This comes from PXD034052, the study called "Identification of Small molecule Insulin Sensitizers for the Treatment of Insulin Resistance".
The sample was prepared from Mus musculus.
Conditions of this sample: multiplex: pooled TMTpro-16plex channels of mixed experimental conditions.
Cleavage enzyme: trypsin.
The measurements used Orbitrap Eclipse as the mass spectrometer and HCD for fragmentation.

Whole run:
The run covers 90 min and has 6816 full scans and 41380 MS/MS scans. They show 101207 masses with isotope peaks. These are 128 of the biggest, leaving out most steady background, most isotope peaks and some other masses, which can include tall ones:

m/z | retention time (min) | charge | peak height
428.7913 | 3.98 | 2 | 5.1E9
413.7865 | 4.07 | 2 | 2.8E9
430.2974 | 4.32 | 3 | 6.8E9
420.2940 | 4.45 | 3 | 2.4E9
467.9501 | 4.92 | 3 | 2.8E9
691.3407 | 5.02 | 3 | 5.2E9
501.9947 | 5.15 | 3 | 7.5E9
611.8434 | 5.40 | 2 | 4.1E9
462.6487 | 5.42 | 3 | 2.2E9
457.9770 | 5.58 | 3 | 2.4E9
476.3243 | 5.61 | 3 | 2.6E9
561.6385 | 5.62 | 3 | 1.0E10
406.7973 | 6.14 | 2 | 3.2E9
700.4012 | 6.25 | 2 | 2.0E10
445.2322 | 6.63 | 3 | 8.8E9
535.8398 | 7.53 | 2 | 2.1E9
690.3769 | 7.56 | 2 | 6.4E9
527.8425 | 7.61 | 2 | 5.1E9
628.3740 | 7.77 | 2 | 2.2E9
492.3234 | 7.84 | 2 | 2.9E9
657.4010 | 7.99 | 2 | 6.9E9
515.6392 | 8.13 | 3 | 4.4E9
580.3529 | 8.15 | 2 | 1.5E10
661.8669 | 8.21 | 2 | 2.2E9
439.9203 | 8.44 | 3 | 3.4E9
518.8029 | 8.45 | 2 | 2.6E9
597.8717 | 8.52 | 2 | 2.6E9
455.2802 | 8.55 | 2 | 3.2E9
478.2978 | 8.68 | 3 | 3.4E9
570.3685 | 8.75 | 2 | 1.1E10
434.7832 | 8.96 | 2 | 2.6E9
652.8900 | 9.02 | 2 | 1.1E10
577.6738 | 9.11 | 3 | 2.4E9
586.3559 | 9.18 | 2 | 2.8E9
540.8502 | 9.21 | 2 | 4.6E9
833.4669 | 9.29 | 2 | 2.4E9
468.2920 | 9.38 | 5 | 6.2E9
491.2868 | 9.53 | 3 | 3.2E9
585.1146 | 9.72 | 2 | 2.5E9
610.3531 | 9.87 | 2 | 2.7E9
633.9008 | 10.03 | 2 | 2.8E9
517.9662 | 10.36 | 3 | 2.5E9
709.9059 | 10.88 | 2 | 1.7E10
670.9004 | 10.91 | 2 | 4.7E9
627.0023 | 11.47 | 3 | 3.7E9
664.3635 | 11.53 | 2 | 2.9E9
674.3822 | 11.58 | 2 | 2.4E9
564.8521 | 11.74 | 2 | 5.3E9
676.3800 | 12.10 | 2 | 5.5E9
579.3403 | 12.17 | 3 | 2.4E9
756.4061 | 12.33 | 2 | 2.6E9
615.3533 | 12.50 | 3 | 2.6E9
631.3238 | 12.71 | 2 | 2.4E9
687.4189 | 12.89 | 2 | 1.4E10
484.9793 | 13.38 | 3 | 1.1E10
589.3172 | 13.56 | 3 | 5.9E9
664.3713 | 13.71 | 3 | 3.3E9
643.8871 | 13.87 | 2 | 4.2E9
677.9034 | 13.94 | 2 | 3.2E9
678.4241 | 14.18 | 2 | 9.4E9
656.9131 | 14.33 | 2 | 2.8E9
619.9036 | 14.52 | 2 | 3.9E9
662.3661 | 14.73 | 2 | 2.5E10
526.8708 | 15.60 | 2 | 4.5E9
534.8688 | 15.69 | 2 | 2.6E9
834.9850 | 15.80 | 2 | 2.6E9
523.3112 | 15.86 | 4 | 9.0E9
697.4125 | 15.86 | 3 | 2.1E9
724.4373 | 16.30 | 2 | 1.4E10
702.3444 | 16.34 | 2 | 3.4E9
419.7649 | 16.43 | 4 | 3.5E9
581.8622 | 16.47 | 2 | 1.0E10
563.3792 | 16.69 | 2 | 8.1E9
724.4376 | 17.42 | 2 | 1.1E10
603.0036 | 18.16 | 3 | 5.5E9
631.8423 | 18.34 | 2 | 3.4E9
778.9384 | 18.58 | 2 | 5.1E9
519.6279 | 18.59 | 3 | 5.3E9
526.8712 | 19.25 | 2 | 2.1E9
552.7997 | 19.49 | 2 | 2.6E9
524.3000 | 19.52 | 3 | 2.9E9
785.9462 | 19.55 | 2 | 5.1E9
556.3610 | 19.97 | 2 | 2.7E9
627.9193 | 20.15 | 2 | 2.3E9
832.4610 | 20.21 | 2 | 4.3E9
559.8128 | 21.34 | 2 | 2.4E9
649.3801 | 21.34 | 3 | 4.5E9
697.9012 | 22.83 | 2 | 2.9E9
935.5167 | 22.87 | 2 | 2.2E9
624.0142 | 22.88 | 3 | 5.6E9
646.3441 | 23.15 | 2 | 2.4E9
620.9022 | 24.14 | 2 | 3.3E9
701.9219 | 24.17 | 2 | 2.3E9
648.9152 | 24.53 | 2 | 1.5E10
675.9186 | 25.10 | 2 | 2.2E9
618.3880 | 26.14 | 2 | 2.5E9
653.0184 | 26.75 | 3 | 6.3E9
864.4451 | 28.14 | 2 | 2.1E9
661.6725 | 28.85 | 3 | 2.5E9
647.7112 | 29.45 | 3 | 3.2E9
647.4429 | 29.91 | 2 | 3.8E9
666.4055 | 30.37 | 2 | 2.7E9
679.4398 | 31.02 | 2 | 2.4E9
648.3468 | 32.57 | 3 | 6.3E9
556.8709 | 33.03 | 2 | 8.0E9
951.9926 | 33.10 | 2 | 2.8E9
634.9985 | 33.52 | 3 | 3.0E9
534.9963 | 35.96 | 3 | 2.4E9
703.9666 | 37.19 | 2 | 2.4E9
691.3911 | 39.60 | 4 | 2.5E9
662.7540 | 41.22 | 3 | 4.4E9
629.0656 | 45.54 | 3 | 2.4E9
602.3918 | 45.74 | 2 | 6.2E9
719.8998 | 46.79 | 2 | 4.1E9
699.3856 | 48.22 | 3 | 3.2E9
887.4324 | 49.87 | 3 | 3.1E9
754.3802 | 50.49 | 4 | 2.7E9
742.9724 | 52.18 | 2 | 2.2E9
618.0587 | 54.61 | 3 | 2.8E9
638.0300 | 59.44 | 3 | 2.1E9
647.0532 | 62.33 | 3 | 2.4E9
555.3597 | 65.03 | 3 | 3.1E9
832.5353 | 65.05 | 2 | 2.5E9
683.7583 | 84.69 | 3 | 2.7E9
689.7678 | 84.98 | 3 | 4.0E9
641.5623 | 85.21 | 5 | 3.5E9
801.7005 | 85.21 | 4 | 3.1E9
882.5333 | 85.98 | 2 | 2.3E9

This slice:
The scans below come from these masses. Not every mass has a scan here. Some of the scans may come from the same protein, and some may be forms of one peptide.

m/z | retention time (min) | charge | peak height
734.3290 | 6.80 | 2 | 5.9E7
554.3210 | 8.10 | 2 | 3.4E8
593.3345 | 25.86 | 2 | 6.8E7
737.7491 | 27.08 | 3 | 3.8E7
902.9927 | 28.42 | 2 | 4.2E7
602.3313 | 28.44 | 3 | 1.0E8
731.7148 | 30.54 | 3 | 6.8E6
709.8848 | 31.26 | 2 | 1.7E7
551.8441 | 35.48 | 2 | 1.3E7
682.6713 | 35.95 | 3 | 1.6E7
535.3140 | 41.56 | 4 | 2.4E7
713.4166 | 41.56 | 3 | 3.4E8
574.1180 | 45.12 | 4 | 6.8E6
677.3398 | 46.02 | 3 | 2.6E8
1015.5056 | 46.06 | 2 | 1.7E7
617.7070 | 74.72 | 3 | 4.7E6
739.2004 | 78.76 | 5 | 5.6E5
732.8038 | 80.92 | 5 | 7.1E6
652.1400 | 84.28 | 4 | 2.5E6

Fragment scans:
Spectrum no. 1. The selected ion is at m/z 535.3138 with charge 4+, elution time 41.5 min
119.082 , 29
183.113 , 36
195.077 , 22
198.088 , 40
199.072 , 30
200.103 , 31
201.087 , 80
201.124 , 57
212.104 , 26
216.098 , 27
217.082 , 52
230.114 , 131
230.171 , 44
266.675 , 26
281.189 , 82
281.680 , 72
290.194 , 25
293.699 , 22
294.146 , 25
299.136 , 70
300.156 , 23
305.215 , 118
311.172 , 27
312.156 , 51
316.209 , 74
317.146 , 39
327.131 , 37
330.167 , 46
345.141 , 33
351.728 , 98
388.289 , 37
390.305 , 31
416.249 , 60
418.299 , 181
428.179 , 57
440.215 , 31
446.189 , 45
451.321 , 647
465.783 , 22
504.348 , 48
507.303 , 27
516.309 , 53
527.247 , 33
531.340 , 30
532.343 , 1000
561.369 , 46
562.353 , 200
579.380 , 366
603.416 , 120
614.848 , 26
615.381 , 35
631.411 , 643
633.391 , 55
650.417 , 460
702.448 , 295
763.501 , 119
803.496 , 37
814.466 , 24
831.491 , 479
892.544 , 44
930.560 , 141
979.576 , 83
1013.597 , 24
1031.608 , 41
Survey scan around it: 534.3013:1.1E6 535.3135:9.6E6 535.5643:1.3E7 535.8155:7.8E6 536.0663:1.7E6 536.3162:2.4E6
Candidate: (+304.21)-LNVAEVTQSEIAQK(+304.21) 0.99
From: Alpha-parvin (Parva, Q9EPC1)
Ion assignments: 183.11 (int VT-H2O), 198.09 (int QS-H2O), 199.07 (int SE-H2O), 200.10 (int AQ), 201.09 (int AE), 201.12 (int VT), 212.10 (int TQ-H2O), 216.10 (int QS), 217.08 (int SE), 230.11 (int TQ), 281.68 (y2-NH3++), 290.19 (y2++), 299.14 (int TQS-H2O), 300.16 (int VAE), 305.22 (tag ion), 312.16 (int EVT-H2O), 317.15 (int TQS), 327.13 (int QSE-H2O), 330.17 (int EVT), 345.14 (int QSE), 390.31 (a1+), 418.30 (b1+), 446.19 (int TQSE), 451.32 (y1+), 504.35 (a2+), 532.34 (b2+), 561.37 (y2-H2O+), 562.35 (y2-NH3+), 579.38 (y2+), 603.42 (a3+), 631.41 (b3+), 633.39 (y3-NH3+), 650.42 (y3+), 702.45 (b4+), 763.50 (y4+), 803.50 (a5+), 814.47 (b5-NH3+), 831.49 (b5+), 892.54 (y5+), 930.56 (b6+), 979.58 (y6+), 1013.60 (b7-H2O+), 1031.61 (b7+)

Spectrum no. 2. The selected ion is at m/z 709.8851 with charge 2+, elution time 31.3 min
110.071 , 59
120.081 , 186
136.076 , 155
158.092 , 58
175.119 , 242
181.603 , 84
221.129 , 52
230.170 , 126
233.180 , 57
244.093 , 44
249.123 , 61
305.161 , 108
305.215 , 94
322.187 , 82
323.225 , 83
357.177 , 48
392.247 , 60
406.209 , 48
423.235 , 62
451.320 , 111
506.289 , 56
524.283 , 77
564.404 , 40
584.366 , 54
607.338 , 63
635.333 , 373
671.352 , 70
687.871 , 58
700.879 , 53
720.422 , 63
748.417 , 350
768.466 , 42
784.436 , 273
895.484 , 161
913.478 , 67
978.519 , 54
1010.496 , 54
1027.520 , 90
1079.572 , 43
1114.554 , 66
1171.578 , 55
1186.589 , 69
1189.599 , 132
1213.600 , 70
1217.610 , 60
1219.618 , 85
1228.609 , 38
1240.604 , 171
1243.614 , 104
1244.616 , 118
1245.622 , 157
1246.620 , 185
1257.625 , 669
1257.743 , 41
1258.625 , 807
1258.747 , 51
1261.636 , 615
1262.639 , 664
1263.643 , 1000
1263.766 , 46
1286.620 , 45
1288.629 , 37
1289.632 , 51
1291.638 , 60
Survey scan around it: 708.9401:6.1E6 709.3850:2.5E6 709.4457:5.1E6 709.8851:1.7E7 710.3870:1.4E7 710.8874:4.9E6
Candidate: (+304.21)-SNELFTTFR 0.99
From: Gamma-taxilin (Txlng, Q8BHN1)
Ion assignments: 120.08 (imm F), 158.09 (y1-NH3+), 175.12 (y1+), 305.16 (y2-NH3+), 305.22 (tag ion), 322.19 (y2+), 357.18 (int NEL), 392.25 (b1+), 406.21 (y3-NH3+), 423.24 (y3+), 506.29 (b2+), 524.28 (y4+), 607.34 (a3+), 635.33 (b3+), 671.35 (y5+), 700.88 (p-H2O++), 720.42 (a4+), 748.42 (b4+), 784.44 (y6+), 895.48 (b5+), 913.48 (y7+), 978.52 (b6-H2O+), 1010.50 (y8-NH3+), 1027.52 (y8+), 1079.57 (b7-H2O+)

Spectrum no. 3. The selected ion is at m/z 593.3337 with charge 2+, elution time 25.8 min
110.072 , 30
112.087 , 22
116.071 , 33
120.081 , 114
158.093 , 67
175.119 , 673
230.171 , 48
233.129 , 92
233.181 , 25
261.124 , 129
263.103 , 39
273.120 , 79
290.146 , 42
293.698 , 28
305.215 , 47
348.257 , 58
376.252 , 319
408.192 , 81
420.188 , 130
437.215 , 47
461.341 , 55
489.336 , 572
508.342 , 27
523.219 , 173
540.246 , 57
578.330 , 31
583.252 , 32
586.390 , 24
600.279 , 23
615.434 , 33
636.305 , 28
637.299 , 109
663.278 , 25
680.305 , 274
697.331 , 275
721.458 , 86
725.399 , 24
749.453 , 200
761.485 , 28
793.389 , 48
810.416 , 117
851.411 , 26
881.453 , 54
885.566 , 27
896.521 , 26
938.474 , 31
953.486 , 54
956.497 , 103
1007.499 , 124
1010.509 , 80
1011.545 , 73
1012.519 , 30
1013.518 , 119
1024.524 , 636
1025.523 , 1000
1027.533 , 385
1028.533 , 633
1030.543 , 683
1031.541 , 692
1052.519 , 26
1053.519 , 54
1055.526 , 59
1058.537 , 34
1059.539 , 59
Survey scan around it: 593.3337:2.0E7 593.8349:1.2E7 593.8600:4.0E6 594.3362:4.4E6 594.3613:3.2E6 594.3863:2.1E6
Candidate: (+304.21)-ALPYFDR 0.99
From: NADH dehydrogenase [ubiquinone] iron-sulfur protein 2, mitochondrial (Ndufs2, Q91WD5)
Ion assignments: 112.09 (imm R-NH3), 120.08 (imm F), 158.09 (y1-NH3+), 175.12 (y1+), 273.12 (y2-NH3+), 290.15 (y2+), 305.22 (tag ion), 348.26 (a1+), 376.25 (b1+), 408.19 (int PYF), 420.19 (y3-NH3+), 437.22 (y3+), 461.34 (a2+), 489.34 (b2+), 523.22 (int PYFD), 583.25 (y4-NH3+), 586.39 (b3+), 600.28 (y4+), 680.31 (y5-NH3+), 697.33 (y5+), 721.46 (a4+), 749.45 (b4+), 793.39 (y6-NH3+), 810.42 (y6+), 896.52 (b5+), 1011.55 (b6+)

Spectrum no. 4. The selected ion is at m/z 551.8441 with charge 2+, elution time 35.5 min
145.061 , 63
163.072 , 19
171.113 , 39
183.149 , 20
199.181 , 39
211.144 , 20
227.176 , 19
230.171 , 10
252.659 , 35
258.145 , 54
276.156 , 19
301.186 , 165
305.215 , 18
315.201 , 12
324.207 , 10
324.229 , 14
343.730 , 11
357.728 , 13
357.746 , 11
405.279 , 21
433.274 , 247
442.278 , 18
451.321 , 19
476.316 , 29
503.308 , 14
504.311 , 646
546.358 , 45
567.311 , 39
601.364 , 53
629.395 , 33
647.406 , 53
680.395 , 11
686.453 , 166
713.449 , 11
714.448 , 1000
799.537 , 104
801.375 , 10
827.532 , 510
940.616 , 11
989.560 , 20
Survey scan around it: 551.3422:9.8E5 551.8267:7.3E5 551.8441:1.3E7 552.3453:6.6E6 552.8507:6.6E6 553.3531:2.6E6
Candidate: (+304.21)-QAPLLIGS 0.99
From: Fatty acid synthase (Fasn, P19096)
Ion assignments: 145.06 (y2-H2O+), 163.07 (y2+), 171.11 (int IG), 183.15 (int PL-CO), 199.18 (int LL-CO), 211.14 (int PL), 227.18 (int LL), 258.15 (y3-H2O+), 276.16 (y3+), 305.22 (tag ion), 324.23 (int PLL), 405.28 (a1+), 433.27 (b1+), 476.32 (a2+), 504.31 (b2+), 601.36 (b3+), 686.45 (a4+), 714.45 (b4+), 799.54 (a5+), 827.53 (b5+), 940.62 (b6+)

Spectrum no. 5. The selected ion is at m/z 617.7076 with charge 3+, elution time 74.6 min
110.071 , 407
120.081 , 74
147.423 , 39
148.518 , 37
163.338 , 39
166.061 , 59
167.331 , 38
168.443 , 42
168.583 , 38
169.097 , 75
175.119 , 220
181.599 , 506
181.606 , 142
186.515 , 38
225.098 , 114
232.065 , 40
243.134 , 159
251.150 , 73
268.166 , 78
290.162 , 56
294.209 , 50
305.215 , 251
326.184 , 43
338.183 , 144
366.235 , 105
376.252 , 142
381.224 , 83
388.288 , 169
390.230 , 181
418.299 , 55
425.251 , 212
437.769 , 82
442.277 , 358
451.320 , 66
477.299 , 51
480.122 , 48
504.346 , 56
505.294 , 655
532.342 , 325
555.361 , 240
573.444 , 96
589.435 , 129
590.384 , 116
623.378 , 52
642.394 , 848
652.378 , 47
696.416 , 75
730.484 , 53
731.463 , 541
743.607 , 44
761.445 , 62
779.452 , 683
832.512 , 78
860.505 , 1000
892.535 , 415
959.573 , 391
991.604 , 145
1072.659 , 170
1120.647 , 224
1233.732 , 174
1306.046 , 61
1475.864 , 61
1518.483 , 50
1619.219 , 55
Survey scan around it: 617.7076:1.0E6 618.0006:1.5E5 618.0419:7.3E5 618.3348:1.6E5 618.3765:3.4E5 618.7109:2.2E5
Candidate: (+304.21)-AEILEVLHSLPAVR 0.99
From: 26S proteasome non-ATPase regulatory subunit 6 (Psmd6, Q99JI4)
Ion assignments: 110.07 (imm H), 169.10 (int PA), 175.12 (y1+), 225.10 (int HS), 243.13 (int EI), 251.15 (int LH), 268.17 (int PAV), 305.22 (tag ion), 338.18 (int LHS), 376.25 (b1+), 381.22 (y7-H2O++), 390.23 (y7++), 425.25 (y4-NH3+), 437.77 (y8-H2O++), 442.28 (y4+), 477.30 (a2+), 505.29 (b2+), 555.36 (y5+), 590.38 (a3+), 642.39 (y6+), 696.42 (b10-H2O++), 731.46 (b4+), 761.45 (y7-H2O+), 779.45 (y7+), 832.51 (a5+), 860.51 (b5+), 892.54 (y8+), 959.57 (b6+), 991.60 (y9+), 1072.66 (b7+), 1120.65 (y10+), 1233.73 (y11+), 1475.86 (y13+)

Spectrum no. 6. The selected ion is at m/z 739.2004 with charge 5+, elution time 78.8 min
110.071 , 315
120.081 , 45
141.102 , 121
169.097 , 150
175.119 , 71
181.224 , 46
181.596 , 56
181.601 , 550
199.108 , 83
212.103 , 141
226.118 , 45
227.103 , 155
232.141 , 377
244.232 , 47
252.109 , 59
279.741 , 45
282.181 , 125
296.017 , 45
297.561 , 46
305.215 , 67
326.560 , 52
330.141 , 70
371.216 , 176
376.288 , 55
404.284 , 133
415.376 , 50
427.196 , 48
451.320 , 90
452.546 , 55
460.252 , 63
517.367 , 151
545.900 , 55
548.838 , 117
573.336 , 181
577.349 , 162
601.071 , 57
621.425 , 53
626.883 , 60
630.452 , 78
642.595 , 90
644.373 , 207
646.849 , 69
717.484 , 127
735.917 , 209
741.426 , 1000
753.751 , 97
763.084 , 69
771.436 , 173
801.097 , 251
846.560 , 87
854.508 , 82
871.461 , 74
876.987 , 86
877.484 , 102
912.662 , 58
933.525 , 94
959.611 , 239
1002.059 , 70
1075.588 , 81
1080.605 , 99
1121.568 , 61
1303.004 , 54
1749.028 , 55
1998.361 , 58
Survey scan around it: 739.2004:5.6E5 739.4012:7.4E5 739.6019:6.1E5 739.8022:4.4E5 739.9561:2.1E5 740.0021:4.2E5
Candidate: (+304.21)-VLLSLEHGVW(+31.99)APNLHFHNPNPEIPALLDGR 0.90
From: Fatty acid synthase (Fasn, P19096)
Ion assignments: 110.07 (imm H), 120.08 (imm F), 141.10 (int AP-CO), 169.10 (int AP), 175.12 (y1+), 199.11 (int PE-CO), 212.10 (int PN), 227.10 (int PE), 232.14 (y2+), 252.11 (int HN), 282.18 (int IPA), 305.22 (tag ion), 330.14 (y3-NH3+), 371.22 (y7++), 376.29 (a1+), 404.28 (b1+), 460.25 (y4+), 517.37 (b2+), 548.84 (b7++), 573.34 (y5+), 577.35 (b8++), 626.88 (b9++), 630.45 (b3+), 644.37 (y6+), 717.48 (b4+), 735.92 (b10++), 741.43 (y7+), 763.08 (b17+++), 771.44 (b11++), 801.10 (b18+++), 854.51 (y8+), 871.46 (b20+++), 876.99 (b13++), 877.48 (b13++ iso1), 933.53 (b14++), 959.61 (b6+), 1002.06 (b15++), 1075.59 (b16++), 1080.61 (y10+)

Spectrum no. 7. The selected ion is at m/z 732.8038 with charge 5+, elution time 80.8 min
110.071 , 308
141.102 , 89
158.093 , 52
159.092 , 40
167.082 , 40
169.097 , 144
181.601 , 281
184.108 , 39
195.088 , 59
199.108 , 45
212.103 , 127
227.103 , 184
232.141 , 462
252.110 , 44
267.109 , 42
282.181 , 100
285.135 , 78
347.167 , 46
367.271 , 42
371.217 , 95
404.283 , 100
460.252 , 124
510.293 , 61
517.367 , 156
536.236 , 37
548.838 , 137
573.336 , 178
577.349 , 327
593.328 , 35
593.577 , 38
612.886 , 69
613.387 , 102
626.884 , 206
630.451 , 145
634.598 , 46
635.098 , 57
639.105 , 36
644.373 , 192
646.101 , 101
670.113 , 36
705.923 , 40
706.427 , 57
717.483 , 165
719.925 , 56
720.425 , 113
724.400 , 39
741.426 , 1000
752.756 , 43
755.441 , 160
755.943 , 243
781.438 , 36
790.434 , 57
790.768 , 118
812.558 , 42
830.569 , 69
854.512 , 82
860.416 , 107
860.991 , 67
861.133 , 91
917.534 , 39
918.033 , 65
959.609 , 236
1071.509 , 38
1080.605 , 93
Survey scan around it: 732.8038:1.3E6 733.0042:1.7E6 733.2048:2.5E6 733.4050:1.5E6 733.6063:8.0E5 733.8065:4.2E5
Against scan 6, this peptide measures about 31.98 Da lighter. Shared peaks include that scan's y2+, y4+, y5+, y6+, y7+, y7++, y8+ and y10+. Shifted by that mass, divided by the ion's charge: that scan's b10++ to 719.93, b11++ to 755.44, b13++ to 860.99, b14++ to 917.53, b18+++ to 790.43.
Candidate: (+304.21)-VLLSLEHGVWAPNLHFHNPNPEIPALLDGR 0.99
From: Fatty acid synthase (Fasn, P19096)
Ion assignments: 110.07 (imm H), 141.10 (int AP-CO), 158.09 (y1-NH3+), 159.09 (imm W), 169.10 (int AP), 184.11 (int PN-CO), 195.09 (int HG), 199.11 (int PE-CO), 212.10 (int PN), 227.10 (int PE), 232.14 (y2+), 252.11 (int HN), 267.11 (int EH), 282.18 (int IPA), 285.14 (int HF), 347.17 (y3+), 371.22 (y7++), 404.28 (b1+), 460.25 (y4+), 510.29 (int PALLD), 517.37 (b2+), 536.24 (int HFHN), 548.84 (b7++), 573.34 (y5+), 577.35 (b8++), 626.88 (b9++), 630.45 (b3+), 644.37 (y6+), 717.48 (b4+), 719.93 (b10++), 724.40 (y7-NH3+), 741.43 (y7+), 755.44 (b11++), 755.94 (b11++ iso1), 790.43 (b18+++), 790.77 (b18+++ iso1), 812.56 (b5-H2O+), 830.57 (b5+), 854.51 (y8+), 860.99 (b13++), 917.53 (b14++), 918.03 (b14++ iso1), 959.61 (b6+), 1080.61 (y10+)

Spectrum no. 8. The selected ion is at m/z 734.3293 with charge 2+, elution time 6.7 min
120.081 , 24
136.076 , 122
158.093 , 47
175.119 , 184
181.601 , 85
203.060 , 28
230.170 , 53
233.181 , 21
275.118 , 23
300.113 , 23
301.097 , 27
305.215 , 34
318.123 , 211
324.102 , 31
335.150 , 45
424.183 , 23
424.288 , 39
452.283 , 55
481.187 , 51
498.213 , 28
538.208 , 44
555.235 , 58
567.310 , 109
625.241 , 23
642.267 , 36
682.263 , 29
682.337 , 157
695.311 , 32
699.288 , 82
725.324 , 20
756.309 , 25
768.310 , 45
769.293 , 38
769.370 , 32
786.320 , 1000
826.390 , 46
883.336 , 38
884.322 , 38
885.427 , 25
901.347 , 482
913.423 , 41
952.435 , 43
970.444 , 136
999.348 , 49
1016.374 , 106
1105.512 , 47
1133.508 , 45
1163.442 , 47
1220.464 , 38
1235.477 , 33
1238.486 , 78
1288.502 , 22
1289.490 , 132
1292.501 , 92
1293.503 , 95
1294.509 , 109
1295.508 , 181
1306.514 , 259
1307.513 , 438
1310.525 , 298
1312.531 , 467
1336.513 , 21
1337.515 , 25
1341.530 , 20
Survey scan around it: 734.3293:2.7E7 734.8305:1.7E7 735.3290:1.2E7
Candidate: (+304.21)-FDDSGSGYC(+57.02)R 0.99
From: Fatty acid synthase (Fasn, P19096)
Ion assignments: 120.08 (imm F), 136.08 (imm Y), 158.09 (y1-NH3+), 175.12 (y1+), 305.22 (tag ion), 318.12 (y2-NH3+), 324.10 (int YC(+57.02)), 335.15 (y2+), 424.29 (a1+), 452.28 (b1+), 481.19 (y3-NH3+), 498.21 (y3+), 538.21 (y4-NH3+), 555.24 (y4+), 567.31 (b2+), 625.24 (y5-NH3+), 642.27 (y5+), 682.26 (y6-NH3+), 682.34 (b3+), 699.29 (y6+), 725.32 (p-H2O++), 768.31 (y7-H2O+), 769.29 (y7-NH3+), 769.37 (b4+), 786.32 (y7+), 826.39 (b5+), 883.34 (y8-H2O+), 884.32 (y8-NH3+), 885.43 (a6+), 901.35 (y8+), 913.42 (b6+), 952.44 (b7-H2O+), 970.44 (b7+), 999.35 (y9-NH3+), 1016.37 (y9+), 1105.51 (a8+), 1133.51 (b8+)

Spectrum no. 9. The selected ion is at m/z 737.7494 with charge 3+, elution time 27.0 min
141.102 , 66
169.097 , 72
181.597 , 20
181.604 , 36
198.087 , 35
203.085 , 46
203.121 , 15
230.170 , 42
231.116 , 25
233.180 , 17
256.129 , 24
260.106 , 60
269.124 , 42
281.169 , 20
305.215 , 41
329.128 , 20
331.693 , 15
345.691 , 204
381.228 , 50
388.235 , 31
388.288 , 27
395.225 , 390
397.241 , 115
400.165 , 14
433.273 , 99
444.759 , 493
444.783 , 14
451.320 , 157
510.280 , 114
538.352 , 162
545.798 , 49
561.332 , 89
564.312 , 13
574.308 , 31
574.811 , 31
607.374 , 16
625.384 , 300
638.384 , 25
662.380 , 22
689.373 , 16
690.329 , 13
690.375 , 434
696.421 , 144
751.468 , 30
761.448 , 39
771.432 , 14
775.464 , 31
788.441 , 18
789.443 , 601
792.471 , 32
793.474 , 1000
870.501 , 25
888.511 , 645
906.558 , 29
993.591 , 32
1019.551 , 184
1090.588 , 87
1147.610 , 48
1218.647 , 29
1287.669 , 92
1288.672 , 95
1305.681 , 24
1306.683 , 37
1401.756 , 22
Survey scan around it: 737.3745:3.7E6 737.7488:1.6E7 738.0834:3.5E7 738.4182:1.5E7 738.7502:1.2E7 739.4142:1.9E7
Candidate: (+304.21)-QQEVVMAGASLPASSK(+304.21) 0.99
From: Golgi resident protein GCP60 (Acbd3, Q8BMP6)
Ion assignments: 141.10 (int PA-CO), 169.10 (int PA), 203.09 (int MA), 203.12 (int VM-CO), 231.12 (int VM), 256.13 (int PAS), 260.11 (int MAG), 305.22 (tag ion), 388.24 (y5-H2O++), 397.24 (y5++), 433.27 (b1+), 451.32 (y1+), 538.35 (y2+), 561.33 (b2+), 607.37 (y3-H2O+), 625.38 (y3+), 690.38 (b3+), 696.42 (y4+), 761.45 (a4+), 771.43 (b4-H2O+), 775.46 (y5-H2O+), 789.44 (b4+), 793.47 (y5+), 870.50 (b5-H2O+), 888.51 (b5+), 906.56 (y6+), 993.59 (y7+), 1019.55 (b6+), 1090.59 (b7+), 1147.61 (b8+), 1218.65 (b9+), 1287.67 (b10-H2O+), 1288.67 (b10-H2O+ iso1), 1305.68 (b10+), 1306.68 (b10+ iso1)

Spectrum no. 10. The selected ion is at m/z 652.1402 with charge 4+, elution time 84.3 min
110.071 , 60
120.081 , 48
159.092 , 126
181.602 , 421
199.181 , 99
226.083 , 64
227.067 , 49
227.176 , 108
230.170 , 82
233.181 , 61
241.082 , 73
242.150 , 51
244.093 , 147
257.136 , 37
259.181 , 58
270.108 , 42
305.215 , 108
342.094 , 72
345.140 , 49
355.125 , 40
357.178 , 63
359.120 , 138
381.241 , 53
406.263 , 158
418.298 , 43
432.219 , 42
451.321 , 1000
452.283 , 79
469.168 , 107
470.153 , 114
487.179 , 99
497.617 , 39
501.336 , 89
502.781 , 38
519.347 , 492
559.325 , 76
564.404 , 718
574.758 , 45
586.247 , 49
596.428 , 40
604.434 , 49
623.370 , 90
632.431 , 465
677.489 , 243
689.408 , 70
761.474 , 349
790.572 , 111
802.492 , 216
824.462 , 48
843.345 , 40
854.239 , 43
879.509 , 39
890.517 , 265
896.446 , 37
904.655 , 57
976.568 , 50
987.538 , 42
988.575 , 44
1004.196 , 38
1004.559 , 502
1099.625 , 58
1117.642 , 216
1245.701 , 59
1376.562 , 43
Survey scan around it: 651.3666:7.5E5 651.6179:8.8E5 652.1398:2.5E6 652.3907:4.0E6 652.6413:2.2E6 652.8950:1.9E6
Candidate: (+304.21)-TILEENIQDQDVLLLIK(+304.21) 0.99
From: Ubiquitin-associated domain-containing protein 1 (Ubac1, Q8VDI7)
Ion assignments: 199.18 (int IL-CO), 226.08 (int EN-H2O), 227.18 (int IL), 242.15 (int IQ), 244.09 (int EN), 305.22 (tag ion), 357.18 (int ENI), 359.12 (int DQD), 406.26 (b1+), 451.32 (y1+), 487.18 (int QDQD), 501.34 (b2-H2O+), 519.35 (b2+), 564.40 (y2+), 604.43 (a3+), 632.43 (b3+), 677.49 (y3+), 761.47 (b4+), 790.57 (y4+), 890.52 (b5+), 976.57 (a6+), 1004.56 (b6+), 1099.63 (b7-H2O+), 1117.64 (b7+), 1245.70 (b8+)

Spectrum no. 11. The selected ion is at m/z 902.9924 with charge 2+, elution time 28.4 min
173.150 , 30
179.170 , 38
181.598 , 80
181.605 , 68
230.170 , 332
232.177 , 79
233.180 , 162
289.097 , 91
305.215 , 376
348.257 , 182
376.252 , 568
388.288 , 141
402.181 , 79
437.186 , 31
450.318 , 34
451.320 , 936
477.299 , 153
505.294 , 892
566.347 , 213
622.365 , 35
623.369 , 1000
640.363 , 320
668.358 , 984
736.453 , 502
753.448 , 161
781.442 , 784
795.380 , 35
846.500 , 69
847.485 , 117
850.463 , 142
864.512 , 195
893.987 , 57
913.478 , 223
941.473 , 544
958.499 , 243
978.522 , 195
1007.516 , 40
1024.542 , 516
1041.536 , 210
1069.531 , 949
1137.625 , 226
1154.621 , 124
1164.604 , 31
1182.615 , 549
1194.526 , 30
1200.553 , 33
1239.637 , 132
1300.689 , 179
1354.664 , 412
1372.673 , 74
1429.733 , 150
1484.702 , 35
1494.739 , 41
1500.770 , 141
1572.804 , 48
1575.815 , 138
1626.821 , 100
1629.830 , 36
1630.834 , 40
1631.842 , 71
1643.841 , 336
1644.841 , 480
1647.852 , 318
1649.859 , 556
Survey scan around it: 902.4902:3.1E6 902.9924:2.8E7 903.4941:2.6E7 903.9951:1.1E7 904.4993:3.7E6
Candidate: (+304.21)-AEYLC(+57.02)QIGDK(+304.21) 0.99
From: 26S proteasome non-ATPase regulatory subunit 6 (Psmd6, Q99JI4)
Ion assignments: 289.10 (int C(+57.02)Q), 305.22 (tag ion), 348.26 (a1+), 376.25 (b1+), 402.18 (int LC(+57.02)Q), 437.19 (int YLC(+57.02)), 451.32 (y1+), 477.30 (a2+), 505.29 (b2+), 566.35 (y2+), 623.37 (y3+), 640.36 (a3+), 668.36 (b3+), 736.45 (y4+), 753.45 (a4+), 781.44 (b4+), 846.50 (y5-H2O+), 847.49 (y5-NH3+), 864.51 (y5+), 893.99 (p-H2O++), 913.48 (a5+), 941.47 (b5+), 1007.52 (y6-NH3+), 1024.54 (y6+), 1041.54 (a6+), 1069.53 (b6+), 1137.63 (y7+), 1154.62 (a7+), 1164.60 (b7-H2O+), 1182.62 (b7+), 1239.64 (b8+), 1300.69 (y8+), 1354.66 (b9+), 1429.73 (y9+)

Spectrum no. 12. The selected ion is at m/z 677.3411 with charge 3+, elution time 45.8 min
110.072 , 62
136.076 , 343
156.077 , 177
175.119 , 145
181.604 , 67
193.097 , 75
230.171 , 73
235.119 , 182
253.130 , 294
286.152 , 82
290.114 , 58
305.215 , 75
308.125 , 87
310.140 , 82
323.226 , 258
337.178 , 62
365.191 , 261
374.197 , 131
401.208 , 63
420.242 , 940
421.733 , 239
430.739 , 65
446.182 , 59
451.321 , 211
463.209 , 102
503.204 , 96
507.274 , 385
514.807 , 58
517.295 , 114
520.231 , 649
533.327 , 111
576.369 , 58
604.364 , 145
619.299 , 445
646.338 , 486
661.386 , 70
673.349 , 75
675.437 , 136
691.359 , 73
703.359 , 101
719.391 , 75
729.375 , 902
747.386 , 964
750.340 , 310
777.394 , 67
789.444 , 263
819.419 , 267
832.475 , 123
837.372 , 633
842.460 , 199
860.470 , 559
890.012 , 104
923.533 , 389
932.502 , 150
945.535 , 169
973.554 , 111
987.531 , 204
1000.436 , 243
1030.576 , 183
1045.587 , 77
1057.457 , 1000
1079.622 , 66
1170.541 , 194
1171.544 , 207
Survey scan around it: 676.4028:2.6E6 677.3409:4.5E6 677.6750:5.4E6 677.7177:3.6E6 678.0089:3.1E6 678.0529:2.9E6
Candidate: (+304.21)-DPETLLGYSMVGC(+57.02)QR 0.99
From: Fatty acid synthase (Fasn, P19096)
Ion assignments: 136.08 (imm Y), 175.12 (y1+), 286.15 (y2-NH3+), 290.11 (int GYS-H2O), 305.22 (tag ion), 308.13 (int GYS), 420.24 (b1+), 446.18 (y3-NH3+), 463.21 (y3+), 503.20 (y4-NH3+), 517.30 (b2+), 520.23 (y4+), 619.30 (y5+), 646.34 (b3+), 719.39 (a4+), 729.38 (b4-H2O+), 747.39 (b4+), 750.34 (y6+), 832.48 (a5+), 837.37 (y7+), 842.46 (b5-H2O+), 860.47 (b5+), 973.55 (b6+), 1000.44 (y8+), 1030.58 (b7+), 1057.46 (y9+), 1170.54 (y10+), 1171.54 (y10+ iso1)
Likely interfering peptide: (+304.21)-EVAGQVGVPLQDLM(+15.99)VR (3+, m/z 677.71): 533.33 (b2+), 604.36 (b3+), 661.39 (b4+), 777.39 (y6+), 789.44 (b5+), 945.54 (b7+), 987.53 (y8+)

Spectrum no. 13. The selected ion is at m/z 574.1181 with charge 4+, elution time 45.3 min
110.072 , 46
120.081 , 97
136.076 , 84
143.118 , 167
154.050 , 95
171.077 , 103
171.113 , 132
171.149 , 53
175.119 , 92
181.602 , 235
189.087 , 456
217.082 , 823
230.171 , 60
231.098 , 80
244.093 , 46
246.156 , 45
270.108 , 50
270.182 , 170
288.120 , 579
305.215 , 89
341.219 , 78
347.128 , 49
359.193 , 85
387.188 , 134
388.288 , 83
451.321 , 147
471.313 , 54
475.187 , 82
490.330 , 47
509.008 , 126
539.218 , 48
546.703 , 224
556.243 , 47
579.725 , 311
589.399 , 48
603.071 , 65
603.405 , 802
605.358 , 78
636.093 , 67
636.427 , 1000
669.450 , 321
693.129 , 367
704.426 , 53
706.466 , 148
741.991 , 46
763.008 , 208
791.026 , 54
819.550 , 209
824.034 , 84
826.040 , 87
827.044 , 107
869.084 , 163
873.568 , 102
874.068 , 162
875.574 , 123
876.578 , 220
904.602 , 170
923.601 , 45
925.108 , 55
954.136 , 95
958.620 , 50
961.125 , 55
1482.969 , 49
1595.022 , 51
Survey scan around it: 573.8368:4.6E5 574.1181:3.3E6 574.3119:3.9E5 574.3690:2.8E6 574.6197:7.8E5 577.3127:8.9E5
Candidate: SEAVVAVLLTK(+304.21)K(+304.21)SLAR 0.99
From: Fatty acid synthase (Fasn, P19096)
Ion assignments: 143.12 (int AV-CO), 171.11 (int AV), 175.12 (y1+), 189.09 (a2+), 217.08 (b2+), 246.16 (y2+), 270.11 (b3-H2O+), 270.18 (int AVV), 288.12 (b3+), 305.22 (tag ion), 341.22 (int AVVA), 359.19 (a4+), 387.19 (b4+), 471.31 (y7+++), 509.01 (y8+++), 546.70 (y9+++), 579.73 (y10+++), 603.41 (y11+++), 636.43 (y12+++), 669.45 (y13+++), 693.13 (y14+++), 706.47 (y7++), 763.01 (y8++), 819.55 (y9++), 869.08 (y10++), 904.60 (y11++), 954.14 (y12++)

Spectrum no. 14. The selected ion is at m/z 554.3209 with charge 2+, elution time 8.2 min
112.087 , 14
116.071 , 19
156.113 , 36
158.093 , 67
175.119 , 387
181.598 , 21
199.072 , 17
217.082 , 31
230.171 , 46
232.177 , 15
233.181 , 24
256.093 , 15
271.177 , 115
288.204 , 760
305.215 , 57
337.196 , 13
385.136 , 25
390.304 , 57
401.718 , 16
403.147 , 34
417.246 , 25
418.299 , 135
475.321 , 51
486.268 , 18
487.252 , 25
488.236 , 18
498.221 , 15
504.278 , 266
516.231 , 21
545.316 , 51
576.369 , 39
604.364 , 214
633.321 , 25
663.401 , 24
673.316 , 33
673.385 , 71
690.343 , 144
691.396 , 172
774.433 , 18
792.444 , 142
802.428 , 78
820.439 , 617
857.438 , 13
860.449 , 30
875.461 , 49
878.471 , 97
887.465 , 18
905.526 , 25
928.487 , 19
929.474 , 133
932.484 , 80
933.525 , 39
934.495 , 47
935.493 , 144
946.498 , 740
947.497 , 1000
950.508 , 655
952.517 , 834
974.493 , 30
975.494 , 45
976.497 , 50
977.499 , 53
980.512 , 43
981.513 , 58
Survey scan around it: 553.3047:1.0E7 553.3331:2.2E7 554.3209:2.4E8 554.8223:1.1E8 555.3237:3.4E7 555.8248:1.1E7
Candidate: (+304.21)-LGESEIR 0.99
From: 26S proteasome non-ATPase regulatory subunit 6 (Psmd6, Q99JI4)
Ion assignments: 112.09 (imm R-NH3), 158.09 (y1-NH3+), 175.12 (y1+), 199.07 (int ES-H2O), 217.08 (int ES), 271.18 (y2-NH3+), 288.20 (y2+), 305.22 (tag ion), 390.30 (a1+), 403.15 (int GESE), 417.25 (y3+), 418.30 (b1+), 475.32 (b2+), 486.27 (y4-H2O+), 487.25 (y4-NH3+), 504.28 (y4+), 545.32 (p-H2O++), 576.37 (a3+), 604.36 (b3+), 633.32 (y5+), 663.40 (a4+), 673.32 (y6-NH3+), 673.39 (b4-H2O+), 690.34 (y6+), 691.40 (b4+), 792.44 (a5+), 802.43 (b5-H2O+), 820.44 (b5+), 905.53 (a6+), 933.53 (b6+)

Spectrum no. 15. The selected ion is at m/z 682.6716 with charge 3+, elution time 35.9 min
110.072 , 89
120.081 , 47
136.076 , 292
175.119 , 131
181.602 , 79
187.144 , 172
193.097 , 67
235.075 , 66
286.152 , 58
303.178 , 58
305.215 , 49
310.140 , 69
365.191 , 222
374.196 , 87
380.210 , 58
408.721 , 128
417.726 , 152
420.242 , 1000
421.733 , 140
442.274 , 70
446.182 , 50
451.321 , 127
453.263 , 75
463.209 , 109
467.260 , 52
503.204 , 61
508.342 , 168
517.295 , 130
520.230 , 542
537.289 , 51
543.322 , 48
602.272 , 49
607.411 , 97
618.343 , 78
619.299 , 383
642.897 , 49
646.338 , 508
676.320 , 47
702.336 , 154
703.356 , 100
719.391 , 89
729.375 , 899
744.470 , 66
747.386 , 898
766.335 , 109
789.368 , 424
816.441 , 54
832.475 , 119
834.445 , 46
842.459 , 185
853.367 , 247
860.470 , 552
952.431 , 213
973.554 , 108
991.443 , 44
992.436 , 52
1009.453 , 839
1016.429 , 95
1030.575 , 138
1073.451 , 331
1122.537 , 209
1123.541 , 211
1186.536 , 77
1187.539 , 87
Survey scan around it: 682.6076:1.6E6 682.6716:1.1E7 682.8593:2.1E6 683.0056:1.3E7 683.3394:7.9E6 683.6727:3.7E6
Against scan 12, this peptide measures about 15.99 Da heavier. Recurring here: that scan's b4+, b5+, b6+, b7+, y1+, y3+, y4+ and y5+. Moved by the same mass: that scan's y6+ to 766.34, y7+ to 853.37, y8+ to 1016.43, y9+ to 1073.45, y10+ to 1186.54.
Candidate: (+304.21)-DPETLLGYSM(+15.99)VGC(+57.02)QR 0.99
From: Fatty acid synthase (Fasn, P19096)
Ion assignments: 136.08 (imm Y), 175.12 (y1+), 235.08 (int SM(+15.99)), 286.15 (y2-NH3+), 303.18 (y2+), 305.22 (tag ion), 420.24 (b1+), 446.18 (y3-NH3+), 463.21 (y3+), 503.20 (y4-NH3+), 517.30 (b2+), 520.23 (y4+), 602.27 (y5-NH3+), 618.34 (a3+), 619.30 (y5+), 646.34 (b3+), 702.34 (y6-CH4SO+), 719.39 (a4+), 729.38 (b4-H2O+), 747.39 (b4+), 766.34 (y6+), 789.37 (y7-CH4SO+), 832.48 (a5+), 842.46 (b5-H2O+), 853.37 (y7+), 860.47 (b5+), 952.43 (y8-CH4SO+), 973.55 (b6+), 1009.45 (y9-CH4SO+), 1016.43 (y8+), 1030.58 (b7+), 1073.45 (y9+), 1122.54 (y10-CH4SO+), 1123.54 (y10-CH4SO+ iso1), 1186.54 (y10+), 1187.54 (y10+ iso1)

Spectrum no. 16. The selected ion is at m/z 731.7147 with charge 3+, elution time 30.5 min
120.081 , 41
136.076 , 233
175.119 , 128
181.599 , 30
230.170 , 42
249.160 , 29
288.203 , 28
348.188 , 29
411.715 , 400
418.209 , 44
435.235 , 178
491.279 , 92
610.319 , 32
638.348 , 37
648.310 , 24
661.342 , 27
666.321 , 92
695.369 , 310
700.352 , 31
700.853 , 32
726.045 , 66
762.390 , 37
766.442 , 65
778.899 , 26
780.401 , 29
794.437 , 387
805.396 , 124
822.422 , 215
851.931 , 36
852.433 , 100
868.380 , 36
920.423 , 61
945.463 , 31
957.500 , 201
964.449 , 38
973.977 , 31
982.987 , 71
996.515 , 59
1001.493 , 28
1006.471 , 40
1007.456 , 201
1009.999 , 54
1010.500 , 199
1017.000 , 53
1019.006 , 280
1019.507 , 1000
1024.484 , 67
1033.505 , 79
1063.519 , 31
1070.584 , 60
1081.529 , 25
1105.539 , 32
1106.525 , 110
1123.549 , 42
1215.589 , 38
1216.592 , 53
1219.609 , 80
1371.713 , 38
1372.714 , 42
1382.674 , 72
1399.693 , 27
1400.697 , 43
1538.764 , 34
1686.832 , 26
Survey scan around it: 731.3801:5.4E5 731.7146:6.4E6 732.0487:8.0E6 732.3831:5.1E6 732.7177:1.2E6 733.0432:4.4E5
Candidate: (+304.21)-GEFGVYLVSDGSSRPYR 0.99
From: NADH dehydrogenase [ubiquinone] iron-sulfur protein 2, mitochondrial (Ndufs2, Q91WD5)
Ion assignments: 120.08 (imm F), 136.08 (imm Y), 175.12 (y1+), 411.72 (y7++), 418.21 (y3-NH3+), 435.24 (y3+), 491.28 (b2+), 638.35 (b3+), 661.34 (y5-NH3+), 695.37 (b4+), 700.35 (y12++), 700.85 (y12++ iso1), 726.05 (p-NH3+++), 766.44 (a5+), 794.44 (b5+), 805.40 (y7-NH3+), 822.42 (y7+), 851.93 (y15++), 920.42 (y8-NH3+), 957.50 (b6+), 1001.49 (b16-NH3++), 1006.47 (y9-H2O+), 1007.46 (y9-NH3+), 1024.48 (y9+), 1070.58 (b7+), 1105.54 (y10-H2O+), 1106.53 (y10-NH3+), 1123.55 (y10+), 1219.61 (y11-NH3+), 1371.71 (b10+), 1372.71 (b10+ iso1), 1382.67 (y12-NH3+), 1399.69 (y12+), 1400.70 (y12+ iso1), 1538.76 (y14-NH3+)

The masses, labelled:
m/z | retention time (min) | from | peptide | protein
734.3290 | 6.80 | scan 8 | (+304.21)-FDDSGSGYC(+57.02)R | Fasn
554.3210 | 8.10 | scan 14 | (+304.21)-LGESEIR | Psmd6
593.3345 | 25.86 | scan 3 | (+304.21)-ALPYFDR | Ndufs2
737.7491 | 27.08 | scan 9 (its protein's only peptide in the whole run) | (+304.21)-QQEVVMAGASLPASSK(+304.21) | Acbd3 (rests on one peptide)
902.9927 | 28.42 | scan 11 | (+304.21)-AEYLC(+57.02)QIGDK(+304.21) | Psmd6
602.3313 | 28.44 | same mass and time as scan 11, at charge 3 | (+304.21)-AEYLC(+57.02)QIGDK(+304.21) | Psmd6
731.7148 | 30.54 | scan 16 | (+304.21)-GEFGVYLVSDGSSRPYR | Ndufs2
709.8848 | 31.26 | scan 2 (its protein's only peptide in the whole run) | (+304.21)-SNELFTTFR | Txlng (rests on one peptide)
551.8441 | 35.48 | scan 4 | (+304.21)-QAPLLIGS | Fasn
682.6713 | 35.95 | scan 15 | (+304.21)-DPETLLGYSM(+15.99)VGC(+57.02)QR | Fasn
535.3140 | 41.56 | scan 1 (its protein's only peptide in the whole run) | (+304.21)-LNVAEVTQSEIAQK(+304.21) | Parva (rests on one peptide)
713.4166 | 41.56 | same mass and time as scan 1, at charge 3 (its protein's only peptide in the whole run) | (+304.21)-LNVAEVTQSEIAQK(+304.21) | Parva (rests on one peptide)
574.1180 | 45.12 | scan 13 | SEAVVAVLLTK(+304.21)K(+304.21)SLAR | Fasn
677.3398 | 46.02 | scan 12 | (+304.21)-DPETLLGYSMVGC(+57.02)QR | Fasn
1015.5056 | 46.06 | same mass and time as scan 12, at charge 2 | (+304.21)-DPETLLGYSMVGC(+57.02)QR | Fasn
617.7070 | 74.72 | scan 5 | (+304.21)-AEILEVLHSLPAVR | Psmd6
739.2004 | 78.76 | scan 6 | (+304.21)-VLLSLEHGVW(+31.99)APNLHFHNPNPEIPALLDGR | Fasn
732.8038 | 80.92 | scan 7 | (+304.21)-VLLSLEHGVWAPNLHFHNPNPEIPALLDGR | Fasn
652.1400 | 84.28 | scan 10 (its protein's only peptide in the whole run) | (+304.21)-TILEENIQDQDVLLLIK(+304.21) | Ubac1 (rests on one peptide)

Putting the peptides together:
- Scans 3 and 16: 2 peptides of NADH dehydrogenase [ubiquinone] iron-sulfur protein 2, mitochondrial (Ndufs2, Q91WD5). These scans cover residues 132-138 and 405-421 of its 463 residues.
- Scans 4, 6, 7, 8, 12, 13 and 15: 5 peptides of Fatty acid synthase (Fasn, P19096). These scans cover residues 123-137, 215-240, 317-324 and 344-373 of its 2504 residues.
- Scans 5, 11 and 14: 3 peptides of 26S proteasome non-ATPase regulatory subunit 6 (Psmd6, Q99JI4). These scans cover residues 95-101, 108-117 and 244-257 of its 389 residues.